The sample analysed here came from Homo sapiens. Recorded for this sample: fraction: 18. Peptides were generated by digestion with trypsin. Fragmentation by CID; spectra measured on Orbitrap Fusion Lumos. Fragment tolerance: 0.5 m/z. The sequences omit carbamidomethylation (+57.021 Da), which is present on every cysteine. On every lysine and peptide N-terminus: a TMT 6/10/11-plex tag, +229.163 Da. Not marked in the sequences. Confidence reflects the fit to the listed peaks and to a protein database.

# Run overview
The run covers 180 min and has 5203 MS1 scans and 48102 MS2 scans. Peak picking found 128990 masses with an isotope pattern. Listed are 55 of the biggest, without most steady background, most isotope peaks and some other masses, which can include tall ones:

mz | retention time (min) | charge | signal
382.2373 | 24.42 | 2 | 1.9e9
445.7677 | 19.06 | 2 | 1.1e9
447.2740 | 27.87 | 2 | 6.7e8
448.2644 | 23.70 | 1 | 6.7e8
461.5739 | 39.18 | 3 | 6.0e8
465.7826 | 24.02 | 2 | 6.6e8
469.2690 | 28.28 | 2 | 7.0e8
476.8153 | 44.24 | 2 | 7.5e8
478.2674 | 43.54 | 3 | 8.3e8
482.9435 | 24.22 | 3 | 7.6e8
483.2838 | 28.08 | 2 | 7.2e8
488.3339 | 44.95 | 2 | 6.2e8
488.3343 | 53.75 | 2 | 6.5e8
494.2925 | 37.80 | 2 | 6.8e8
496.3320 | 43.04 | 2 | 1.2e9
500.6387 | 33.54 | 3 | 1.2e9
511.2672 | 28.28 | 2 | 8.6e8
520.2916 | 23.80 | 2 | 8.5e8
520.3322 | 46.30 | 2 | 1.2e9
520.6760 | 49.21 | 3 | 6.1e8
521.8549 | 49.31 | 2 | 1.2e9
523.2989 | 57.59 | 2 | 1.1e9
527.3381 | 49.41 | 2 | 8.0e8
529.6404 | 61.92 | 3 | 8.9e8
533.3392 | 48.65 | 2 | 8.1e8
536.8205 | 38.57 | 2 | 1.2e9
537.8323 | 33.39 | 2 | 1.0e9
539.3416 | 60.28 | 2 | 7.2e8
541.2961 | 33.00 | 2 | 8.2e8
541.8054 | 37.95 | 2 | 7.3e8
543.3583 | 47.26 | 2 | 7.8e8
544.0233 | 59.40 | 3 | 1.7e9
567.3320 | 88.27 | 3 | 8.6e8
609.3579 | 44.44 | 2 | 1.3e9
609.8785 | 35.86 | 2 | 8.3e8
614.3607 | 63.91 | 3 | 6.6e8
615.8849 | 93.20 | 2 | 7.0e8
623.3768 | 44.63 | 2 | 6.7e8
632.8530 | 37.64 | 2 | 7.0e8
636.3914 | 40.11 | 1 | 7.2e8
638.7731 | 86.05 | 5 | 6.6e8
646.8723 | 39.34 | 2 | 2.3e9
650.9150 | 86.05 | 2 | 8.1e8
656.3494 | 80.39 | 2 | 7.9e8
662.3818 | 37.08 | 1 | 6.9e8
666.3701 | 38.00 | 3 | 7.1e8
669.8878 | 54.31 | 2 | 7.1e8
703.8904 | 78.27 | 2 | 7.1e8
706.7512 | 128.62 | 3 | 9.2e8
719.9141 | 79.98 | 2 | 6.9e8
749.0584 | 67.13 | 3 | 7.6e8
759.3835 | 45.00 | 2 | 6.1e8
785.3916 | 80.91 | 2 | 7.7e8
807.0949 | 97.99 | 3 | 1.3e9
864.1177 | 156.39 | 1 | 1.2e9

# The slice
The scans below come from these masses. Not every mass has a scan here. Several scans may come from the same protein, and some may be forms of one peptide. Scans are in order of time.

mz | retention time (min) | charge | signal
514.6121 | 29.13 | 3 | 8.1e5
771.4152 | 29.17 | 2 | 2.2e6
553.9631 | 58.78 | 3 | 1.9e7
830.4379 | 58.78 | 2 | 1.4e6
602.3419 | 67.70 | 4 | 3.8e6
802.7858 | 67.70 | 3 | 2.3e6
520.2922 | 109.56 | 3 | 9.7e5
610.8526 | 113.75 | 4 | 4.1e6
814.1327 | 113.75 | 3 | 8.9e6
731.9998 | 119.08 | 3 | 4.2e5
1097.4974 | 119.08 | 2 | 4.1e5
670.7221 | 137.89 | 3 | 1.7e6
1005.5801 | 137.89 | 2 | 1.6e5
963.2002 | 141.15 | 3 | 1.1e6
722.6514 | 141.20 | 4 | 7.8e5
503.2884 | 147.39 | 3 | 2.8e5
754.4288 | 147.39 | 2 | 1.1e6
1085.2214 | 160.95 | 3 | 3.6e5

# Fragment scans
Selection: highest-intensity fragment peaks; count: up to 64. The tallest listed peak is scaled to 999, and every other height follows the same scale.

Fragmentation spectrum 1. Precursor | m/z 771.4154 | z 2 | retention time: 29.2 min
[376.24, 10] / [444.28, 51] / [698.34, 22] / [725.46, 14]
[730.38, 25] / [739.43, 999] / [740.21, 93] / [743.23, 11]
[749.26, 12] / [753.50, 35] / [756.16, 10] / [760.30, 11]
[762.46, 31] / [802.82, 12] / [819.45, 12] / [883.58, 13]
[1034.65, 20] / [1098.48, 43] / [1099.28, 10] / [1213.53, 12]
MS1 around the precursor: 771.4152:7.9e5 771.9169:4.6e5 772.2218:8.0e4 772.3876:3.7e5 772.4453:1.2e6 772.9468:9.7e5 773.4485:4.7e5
Fragment ions: 376.24 is y1, 1098.48 is y8, 444.28 is b2, 762.46 is precursor-H2O++
Putative IDs: {"VDQSTTSM(+15.99)AK": "highly likely"}
Protein: Inhibitor of nuclear factor kappa-B kinase-interacting protein (IKBIP, Q70UQ0)

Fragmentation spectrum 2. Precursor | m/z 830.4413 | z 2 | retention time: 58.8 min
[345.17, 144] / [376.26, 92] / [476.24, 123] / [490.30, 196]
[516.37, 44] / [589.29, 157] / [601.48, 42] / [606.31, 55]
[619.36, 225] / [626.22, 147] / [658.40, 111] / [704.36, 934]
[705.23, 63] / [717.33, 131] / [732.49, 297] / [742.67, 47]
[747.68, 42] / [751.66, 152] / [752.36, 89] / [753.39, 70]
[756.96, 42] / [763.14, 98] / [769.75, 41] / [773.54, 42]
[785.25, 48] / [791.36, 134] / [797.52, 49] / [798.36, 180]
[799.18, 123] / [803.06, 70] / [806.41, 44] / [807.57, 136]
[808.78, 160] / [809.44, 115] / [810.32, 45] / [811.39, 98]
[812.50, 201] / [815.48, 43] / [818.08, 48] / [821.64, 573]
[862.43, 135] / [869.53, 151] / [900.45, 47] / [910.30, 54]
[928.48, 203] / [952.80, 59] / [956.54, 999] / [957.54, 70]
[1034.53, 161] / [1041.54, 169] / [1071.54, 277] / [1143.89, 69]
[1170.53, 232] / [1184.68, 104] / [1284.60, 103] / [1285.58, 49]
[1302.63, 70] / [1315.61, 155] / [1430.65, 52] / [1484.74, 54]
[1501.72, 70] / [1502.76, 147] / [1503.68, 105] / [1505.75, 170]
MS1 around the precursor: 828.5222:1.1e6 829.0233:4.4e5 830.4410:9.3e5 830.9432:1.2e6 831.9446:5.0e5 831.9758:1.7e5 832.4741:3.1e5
Fragment ions: 376.26 is y1, 490.30 is y2, 619.36 is y3, 732.49 is y4, 869.53 is y5, 956.54 is y6, 1071.54 is y7, 1184.68 is y8, 1315.61 is y9, 658.40 is y9++, 345.17 is b1, 476.24 is b2, 589.29 is b3, 704.36 is b4, 791.36 is b5, 928.48 is b6, 1041.54 is b7, 1170.53 is b8, 1284.60 is b9, 601.48 is y3-H2O, 910.30 is b6-H2O, 900.45 is a6, 821.64 is precursor-H2O++, 705.23 is b4 isotope, 957.54 is y6 isotope, 1285.58 is b9 isotope
Putative IDs: {"DMLDSHLENK": "almost certain"}
Protein: NIF3-like protein 1 (NIF3L1, Q9GZT8)

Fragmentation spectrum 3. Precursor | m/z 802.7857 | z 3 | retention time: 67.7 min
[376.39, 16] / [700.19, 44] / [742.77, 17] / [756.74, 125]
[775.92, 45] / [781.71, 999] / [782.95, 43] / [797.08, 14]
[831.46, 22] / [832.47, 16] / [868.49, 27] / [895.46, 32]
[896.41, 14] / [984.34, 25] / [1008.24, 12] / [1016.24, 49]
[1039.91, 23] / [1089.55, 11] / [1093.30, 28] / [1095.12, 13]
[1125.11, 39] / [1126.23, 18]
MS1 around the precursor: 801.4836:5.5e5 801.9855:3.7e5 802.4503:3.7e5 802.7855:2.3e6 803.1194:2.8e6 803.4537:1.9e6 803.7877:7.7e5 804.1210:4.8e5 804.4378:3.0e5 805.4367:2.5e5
Fragment ions: 895.46 is y5, 868.49 is y11++, 1039.91 is y15++, 700.19 is b10++, 756.74 is b11++, 1016.24 is b15++, 896.41 is y5 isotope
Putative IDs: {"VAASIGNAQKLPM(+15.99)CDK": "highly likely"}
Protein: PDZ and LIM domain protein 1 (PDLIM1, O00151)

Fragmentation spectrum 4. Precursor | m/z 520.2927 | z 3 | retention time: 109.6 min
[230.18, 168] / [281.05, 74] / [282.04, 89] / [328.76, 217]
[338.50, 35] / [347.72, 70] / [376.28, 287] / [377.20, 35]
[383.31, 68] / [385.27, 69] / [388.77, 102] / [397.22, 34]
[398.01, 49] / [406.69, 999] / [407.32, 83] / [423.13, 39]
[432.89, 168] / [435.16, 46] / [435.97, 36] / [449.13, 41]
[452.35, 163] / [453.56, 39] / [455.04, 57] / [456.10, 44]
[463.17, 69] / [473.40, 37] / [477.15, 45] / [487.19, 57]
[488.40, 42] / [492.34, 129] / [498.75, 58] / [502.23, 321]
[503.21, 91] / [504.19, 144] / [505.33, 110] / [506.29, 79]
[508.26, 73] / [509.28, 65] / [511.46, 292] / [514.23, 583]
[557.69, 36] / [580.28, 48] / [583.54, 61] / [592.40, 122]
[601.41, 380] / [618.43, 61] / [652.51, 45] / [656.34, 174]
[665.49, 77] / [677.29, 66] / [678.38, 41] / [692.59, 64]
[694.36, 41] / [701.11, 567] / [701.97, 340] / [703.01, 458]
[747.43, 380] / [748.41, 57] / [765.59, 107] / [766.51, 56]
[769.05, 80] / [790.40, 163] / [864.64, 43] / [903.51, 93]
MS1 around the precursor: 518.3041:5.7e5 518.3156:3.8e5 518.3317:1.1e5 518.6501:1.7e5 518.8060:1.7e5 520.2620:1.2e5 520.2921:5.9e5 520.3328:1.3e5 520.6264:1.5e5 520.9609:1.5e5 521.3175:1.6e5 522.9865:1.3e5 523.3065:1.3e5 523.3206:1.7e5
Fragment ions: none
Putative IDs: no peptide assigned

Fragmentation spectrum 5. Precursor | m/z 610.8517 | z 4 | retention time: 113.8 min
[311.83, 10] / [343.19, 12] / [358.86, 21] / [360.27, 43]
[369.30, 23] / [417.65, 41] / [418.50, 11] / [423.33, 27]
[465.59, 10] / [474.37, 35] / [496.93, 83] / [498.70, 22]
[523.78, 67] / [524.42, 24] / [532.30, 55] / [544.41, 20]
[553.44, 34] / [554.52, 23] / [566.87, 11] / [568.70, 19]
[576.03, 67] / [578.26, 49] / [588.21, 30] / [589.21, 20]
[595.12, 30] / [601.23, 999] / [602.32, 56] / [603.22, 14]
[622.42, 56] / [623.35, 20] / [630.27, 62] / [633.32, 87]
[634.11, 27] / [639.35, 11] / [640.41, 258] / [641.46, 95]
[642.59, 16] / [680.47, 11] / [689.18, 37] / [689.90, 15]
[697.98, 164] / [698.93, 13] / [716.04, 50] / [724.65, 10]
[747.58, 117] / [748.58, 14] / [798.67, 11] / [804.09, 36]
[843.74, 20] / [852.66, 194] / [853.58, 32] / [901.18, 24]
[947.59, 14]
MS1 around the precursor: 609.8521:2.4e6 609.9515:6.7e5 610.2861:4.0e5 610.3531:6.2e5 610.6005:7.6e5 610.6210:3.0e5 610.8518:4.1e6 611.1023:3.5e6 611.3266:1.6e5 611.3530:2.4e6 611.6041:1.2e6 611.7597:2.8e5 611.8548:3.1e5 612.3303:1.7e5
Fragment ions: 358.86 is y4++, 496.93 is y6++, 633.32 is y9++, 697.98 is y10++, 747.58 is y11++, 804.09 is y12++, 852.66 is y13++, 901.18 is y14++, 601.23 is y14+++, 553.44 is b3, 640.41 is b4, 622.42 is b4-H2O, 623.35 is b4-H2O isotope, 641.46 is b4 isotope
Putative IDs: {"LPLSPPLVEDSAFEPSRK": "almost certain"}
Protein: Molybdopterin synthase catalytic subunit (MOCS2, O96007)

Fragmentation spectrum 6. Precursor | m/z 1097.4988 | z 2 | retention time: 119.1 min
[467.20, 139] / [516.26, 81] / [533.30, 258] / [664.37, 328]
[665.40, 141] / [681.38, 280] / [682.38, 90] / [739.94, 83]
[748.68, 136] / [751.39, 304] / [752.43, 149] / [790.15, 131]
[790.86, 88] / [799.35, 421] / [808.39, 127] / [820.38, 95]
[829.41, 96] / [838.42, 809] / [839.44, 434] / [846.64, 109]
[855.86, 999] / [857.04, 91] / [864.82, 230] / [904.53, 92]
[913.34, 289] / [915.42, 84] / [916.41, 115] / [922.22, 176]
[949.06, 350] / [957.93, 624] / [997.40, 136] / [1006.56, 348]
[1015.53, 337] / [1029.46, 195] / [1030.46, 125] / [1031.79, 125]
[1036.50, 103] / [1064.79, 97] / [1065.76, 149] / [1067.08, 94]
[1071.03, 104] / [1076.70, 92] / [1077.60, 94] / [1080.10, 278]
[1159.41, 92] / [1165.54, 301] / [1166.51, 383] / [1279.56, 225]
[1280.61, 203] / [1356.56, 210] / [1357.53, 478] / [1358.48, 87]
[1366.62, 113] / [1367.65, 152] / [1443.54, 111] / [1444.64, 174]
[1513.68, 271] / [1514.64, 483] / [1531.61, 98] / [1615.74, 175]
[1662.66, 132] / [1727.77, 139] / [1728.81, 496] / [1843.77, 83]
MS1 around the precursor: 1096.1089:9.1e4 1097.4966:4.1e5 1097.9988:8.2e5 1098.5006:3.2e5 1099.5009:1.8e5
Fragment ions: 467.20 is y4, 681.38 is y6, 915.42 is y8, 1029.46 is y9, 1356.56 is y12, 1443.54 is y13, 533.30 is b3, 664.37 is b4, 751.39 is b5, 838.42 is b6, 1036.50 is b8, 1165.54 is b9, 1279.56 is b10, 1366.62 is b11, 1513.68 is b12, 1727.77 is b14, 820.38 is b6-H2O, 665.40 is b4 isotope, 682.38 is y6 isotope, 752.43 is b5 isotope, 839.44 is b6 isotope, 1030.46 is y9 isotope, 1280.61 is b10 isotope
Putative IDs: {"M(+15.99)GVMSSPTENSFTLDADF": "highly likely", "MGVM(+15.99)SSPTENSFTLDADF": "less likely"}
The site of the modification is ambiguous.
Protein: Ribonucleoside-diphosphate reductase subunit M2 (RRM2, P31350)

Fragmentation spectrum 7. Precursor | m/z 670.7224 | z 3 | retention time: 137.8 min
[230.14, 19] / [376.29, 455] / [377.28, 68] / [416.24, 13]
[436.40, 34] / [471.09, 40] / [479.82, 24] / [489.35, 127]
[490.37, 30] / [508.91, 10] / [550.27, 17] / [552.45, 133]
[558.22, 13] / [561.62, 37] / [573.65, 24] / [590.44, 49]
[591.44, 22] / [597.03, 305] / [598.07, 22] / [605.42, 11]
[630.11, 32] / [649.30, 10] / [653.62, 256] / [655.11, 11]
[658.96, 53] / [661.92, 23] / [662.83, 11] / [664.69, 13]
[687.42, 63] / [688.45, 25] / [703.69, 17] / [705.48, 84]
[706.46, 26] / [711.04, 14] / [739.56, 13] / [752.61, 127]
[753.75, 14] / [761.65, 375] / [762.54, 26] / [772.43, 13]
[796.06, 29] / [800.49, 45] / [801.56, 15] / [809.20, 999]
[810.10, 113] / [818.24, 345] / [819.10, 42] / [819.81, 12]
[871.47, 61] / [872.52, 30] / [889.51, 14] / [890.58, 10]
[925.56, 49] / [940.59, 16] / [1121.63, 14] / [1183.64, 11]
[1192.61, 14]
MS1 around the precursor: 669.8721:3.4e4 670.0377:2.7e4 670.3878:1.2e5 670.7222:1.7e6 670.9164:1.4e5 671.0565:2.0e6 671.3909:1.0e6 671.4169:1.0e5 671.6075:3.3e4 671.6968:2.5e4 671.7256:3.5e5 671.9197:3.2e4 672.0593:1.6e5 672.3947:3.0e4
Fragment ions: 376.29 is y1, 489.35 is y2, 590.44 is y3, 705.48 is y4, 871.47 is b7, 479.82 is b8++, 1192.61 is b10, 597.03 is b10++, 653.62 is b11++, 761.65 is b13++, 818.24 is b14++, 687.42 is y4-H2O, 800.49 is y5-H2O, 552.45 is b9-H2O++, 752.61 is b13-H2O++, 809.20 is b14-H2O++, 377.28 is y1 isotope, 490.37 is y2 isotope, 591.44 is y3 isotope, 706.46 is y4 isotope, 801.56 is y5-H2O isotope
Putative IDs: {"AASLEAVSYAIDTLK": "almost certain"}
Protein: Molybdopterin synthase catalytic subunit (MOCS2, O96007)

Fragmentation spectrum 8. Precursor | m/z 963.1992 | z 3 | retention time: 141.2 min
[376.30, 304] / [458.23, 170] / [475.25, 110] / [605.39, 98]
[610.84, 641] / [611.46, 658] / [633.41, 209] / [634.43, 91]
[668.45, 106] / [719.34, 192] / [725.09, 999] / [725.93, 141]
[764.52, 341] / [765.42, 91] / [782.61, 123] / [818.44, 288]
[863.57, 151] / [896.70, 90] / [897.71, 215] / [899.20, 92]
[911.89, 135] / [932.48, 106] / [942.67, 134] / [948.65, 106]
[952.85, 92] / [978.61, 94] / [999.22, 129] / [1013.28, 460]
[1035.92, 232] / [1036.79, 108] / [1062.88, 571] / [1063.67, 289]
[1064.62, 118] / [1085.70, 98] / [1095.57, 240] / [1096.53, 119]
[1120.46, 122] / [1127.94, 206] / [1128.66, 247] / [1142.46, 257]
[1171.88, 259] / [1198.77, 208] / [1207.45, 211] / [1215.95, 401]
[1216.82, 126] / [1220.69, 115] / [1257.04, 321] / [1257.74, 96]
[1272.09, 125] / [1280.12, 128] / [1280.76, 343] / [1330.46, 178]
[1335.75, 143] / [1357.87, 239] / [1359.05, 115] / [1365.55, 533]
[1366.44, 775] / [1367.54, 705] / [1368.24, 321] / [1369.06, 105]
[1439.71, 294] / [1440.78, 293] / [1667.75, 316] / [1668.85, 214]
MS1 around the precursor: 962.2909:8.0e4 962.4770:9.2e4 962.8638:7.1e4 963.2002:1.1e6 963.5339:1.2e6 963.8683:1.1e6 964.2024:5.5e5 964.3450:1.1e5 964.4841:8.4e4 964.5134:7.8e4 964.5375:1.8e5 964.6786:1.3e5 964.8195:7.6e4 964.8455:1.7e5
Fragment ions: 376.30 is y1, 475.25 is y2, 633.41 is y4, 764.52 is y5, 863.57 is y6, 1220.69 is y7, 610.84 is y7++, 1335.75 is y8, 668.45 is y8++, 725.09 is y9++, 782.61 is y10++, 978.61 is y13++, 1035.92 is y14++, 1142.46 is y16++, 1215.95 is y17++, 1280.12 is y18++, 458.23 is b2, 605.39 is b3, 719.34 is b4, 818.44 is b5, 932.48 is b6, 1095.57 is b7, 1439.71 is b10, 1667.75 is b12, 1013.28 is b13++, 1062.88 is b14++, 1171.88 is b16++, 1257.04 is b18++, 634.43 is y4 isotope, 765.42 is y5 isotope, 1096.53 is b7 isotope, 1440.78 is b10 isotope, 1668.85 is b12 isotope
Putative IDs: {"VEFNVNYTQDLDKVMSAVK": "almost certain"}
Protein: NIF3-like protein 1 (NIF3L1, Q9GZT8)

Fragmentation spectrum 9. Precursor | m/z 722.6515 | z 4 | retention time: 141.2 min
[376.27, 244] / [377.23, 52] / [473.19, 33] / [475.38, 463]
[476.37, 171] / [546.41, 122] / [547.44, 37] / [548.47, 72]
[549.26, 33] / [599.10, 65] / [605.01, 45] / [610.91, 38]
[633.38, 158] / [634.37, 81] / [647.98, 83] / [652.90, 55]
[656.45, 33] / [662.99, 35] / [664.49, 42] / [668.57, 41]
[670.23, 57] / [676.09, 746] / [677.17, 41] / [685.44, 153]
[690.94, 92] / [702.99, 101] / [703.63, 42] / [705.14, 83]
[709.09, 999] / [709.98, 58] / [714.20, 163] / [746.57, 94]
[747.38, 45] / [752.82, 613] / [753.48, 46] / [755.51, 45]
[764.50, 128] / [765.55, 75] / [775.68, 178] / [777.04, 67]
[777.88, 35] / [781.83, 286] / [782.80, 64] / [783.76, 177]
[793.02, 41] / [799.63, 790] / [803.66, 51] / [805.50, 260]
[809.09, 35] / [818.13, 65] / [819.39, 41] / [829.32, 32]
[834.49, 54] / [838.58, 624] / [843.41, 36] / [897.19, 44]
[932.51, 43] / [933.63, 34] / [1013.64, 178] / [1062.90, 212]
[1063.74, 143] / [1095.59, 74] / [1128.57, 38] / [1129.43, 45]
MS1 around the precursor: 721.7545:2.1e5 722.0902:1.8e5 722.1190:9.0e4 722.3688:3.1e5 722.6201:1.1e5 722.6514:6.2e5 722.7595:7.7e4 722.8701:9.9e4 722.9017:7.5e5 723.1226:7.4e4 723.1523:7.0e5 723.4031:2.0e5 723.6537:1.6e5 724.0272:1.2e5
Same neutral mass as scan 8, in a different charge state and at about the same time. Recurring here: that scan's b6, b7, b14++, y1, y2, y4, y5 and y7++.
Fragment ions: 376.27 is y1, 475.38 is y2, 546.41 is y3, 633.38 is y4, 764.50 is y5, 610.91 is y7++, 897.19 is y12++, 690.94 is y14+++, 932.51 is b6, 1095.59 is b7, 662.99 is b9++, 777.04 is b11++, 834.49 is b12++, 1062.90 is b14++, 746.57 is y5-H2O, 377.23 is y1 isotope, 476.37 is y2 isotope, 547.44 is y3 isotope, 634.37 is y4 isotope, 747.38 is y5-H2O isotope, 765.55 is y5 isotope
Putative IDs: {"VEFNVNYTQDLDKVMSAVK": "almost certain"}
Protein: NIF3-like protein 1 (NIF3L1, Q9GZT8)

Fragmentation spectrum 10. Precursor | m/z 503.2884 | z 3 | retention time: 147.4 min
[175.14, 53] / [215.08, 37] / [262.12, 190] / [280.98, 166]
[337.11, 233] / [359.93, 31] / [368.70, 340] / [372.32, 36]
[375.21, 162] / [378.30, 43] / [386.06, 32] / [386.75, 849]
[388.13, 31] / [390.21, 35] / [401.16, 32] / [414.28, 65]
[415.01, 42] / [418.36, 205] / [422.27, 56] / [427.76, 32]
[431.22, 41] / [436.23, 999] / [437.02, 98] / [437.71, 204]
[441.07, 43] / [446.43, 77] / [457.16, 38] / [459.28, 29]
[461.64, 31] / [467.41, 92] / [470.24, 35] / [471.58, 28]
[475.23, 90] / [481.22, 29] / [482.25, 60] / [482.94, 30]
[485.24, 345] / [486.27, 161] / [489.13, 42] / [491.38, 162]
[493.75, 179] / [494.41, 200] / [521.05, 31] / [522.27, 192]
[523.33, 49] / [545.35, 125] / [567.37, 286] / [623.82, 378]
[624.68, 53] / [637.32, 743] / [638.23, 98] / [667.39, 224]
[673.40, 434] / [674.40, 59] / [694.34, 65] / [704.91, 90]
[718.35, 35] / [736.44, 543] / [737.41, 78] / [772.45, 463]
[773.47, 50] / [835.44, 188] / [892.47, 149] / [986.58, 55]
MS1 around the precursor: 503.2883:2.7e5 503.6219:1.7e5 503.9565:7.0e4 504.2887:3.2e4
Fragment ions: 175.14 is y1, 262.12 is y2, 375.21 is y3, 522.27 is y4, 637.32 is y5, 736.44 is y6, 368.70 is y6++, 835.44 is y7, 418.36 is y7++, 482.25 is y8++, 414.28 is b2, 545.35 is b3, 673.40 is b4, 772.45 is b5, 386.75 is b5++, 436.23 is b6++, 986.58 is b7, 493.75 is b7++, 567.37 is b8++, 623.82 is b9++, 667.39 is b10++, 718.35 is y6-H2O, 523.33 is y4 isotope, 638.23 is y5 isotope, 674.40 is b4 isotope, 737.41 is y6 isotope, 773.47 is b5 isotope
Putative IDs: {"ALMQVVDFLSR": "almost certain"}
Protein: NIF3-like protein 1 (NIF3L1, Q9GZT8)

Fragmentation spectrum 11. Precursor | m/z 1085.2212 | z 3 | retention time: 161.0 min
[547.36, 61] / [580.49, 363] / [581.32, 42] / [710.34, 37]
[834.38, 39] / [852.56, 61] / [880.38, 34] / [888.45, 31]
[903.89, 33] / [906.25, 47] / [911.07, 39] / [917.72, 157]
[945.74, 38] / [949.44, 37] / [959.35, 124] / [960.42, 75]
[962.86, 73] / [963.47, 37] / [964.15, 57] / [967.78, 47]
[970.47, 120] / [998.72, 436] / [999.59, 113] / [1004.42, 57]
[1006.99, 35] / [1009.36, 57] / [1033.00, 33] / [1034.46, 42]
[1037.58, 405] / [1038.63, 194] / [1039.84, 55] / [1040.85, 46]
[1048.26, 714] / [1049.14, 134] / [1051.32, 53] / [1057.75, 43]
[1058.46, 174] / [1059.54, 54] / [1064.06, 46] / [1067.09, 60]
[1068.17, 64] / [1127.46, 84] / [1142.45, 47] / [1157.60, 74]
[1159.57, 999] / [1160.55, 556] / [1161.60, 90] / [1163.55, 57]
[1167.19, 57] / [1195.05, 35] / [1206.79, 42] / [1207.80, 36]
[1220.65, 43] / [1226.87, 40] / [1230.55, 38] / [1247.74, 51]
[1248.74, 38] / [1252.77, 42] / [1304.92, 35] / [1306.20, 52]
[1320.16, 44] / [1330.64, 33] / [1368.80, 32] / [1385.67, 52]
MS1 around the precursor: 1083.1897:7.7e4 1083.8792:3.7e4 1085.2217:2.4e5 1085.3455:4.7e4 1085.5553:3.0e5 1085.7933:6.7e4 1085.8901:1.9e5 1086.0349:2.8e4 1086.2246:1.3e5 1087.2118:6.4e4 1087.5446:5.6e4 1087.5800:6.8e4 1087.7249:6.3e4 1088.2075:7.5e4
Fragment ions: 1159.57 is y10, 580.49 is y10++, 547.36 is b3, 710.34 is b4, 1037.58 is b7, 1247.74 is b9, 998.72 is b16++, 1048.26 is b17++, 834.38 is y7-H2O, 1038.63 is b7 isotope, 1160.55 is y10 isotope, 1248.74 is b9 isotope
Putative IDs: {"GFIYLDVPISDDSCIAVPPLEGFVMNR": "highly likely"}
Protein: Protein FAM91A1 (FAM91A1, Q658Y4)

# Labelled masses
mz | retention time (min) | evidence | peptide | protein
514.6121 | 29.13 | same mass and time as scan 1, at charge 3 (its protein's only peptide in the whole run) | VDQSTTSM(+15.99)AK | IKBIP (rests on one peptide)
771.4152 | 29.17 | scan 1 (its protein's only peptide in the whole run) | VDQSTTSM(+15.99)AK | IKBIP (rests on one peptide)
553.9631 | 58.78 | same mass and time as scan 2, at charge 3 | DMLDSHLENK | NIF3L1
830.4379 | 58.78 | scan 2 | DMLDSHLENK | NIF3L1
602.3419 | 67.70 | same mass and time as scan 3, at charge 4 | VAASIGNAQKLPM(+15.99)CDK | PDLIM1
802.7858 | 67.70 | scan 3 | VAASIGNAQKLPM(+15.99)CDK | PDLIM1
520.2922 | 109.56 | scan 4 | unassigned | -
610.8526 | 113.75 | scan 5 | LPLSPPLVEDSAFEPSRK | MOCS2
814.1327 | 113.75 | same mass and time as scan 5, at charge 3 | LPLSPPLVEDSAFEPSRK | MOCS2
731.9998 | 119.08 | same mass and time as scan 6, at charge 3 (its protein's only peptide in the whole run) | M(+15.99)GVMSSPTENSFTLDADF (site uncertain) | RRM2 (rests on one peptide)
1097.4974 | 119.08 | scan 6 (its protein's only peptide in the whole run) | M(+15.99)GVMSSPTENSFTLDADF (site uncertain) | RRM2 (rests on one peptide)
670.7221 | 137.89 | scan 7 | AASLEAVSYAIDTLK | MOCS2
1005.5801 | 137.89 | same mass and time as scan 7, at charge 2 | AASLEAVSYAIDTLK | MOCS2
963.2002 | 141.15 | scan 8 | VEFNVNYTQDLDKVMSAVK | NIF3L1
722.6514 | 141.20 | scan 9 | VEFNVNYTQDLDKVMSAVK | NIF3L1
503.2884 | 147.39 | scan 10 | ALMQVVDFLSR | NIF3L1
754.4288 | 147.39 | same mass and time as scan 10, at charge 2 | ALMQVVDFLSR | NIF3L1
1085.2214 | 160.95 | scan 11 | GFIYLDVPISDDSCIAVPPLEGFVMNR | FAM91A1

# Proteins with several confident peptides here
- Scans 2, 8, 9 and 10: 3 peptides of NIF3-like protein 1 (NIF3L1, Q9GZT8). These scans cover residues 169-187, 217-227 and 352-361 of its 377 residues.
- Scans 5 and 7: 2 peptides of Molybdopterin synthase catalytic subunit (MOCS2, O96007). These scans cover residues 17-34 and 145-159 of its 188 residues.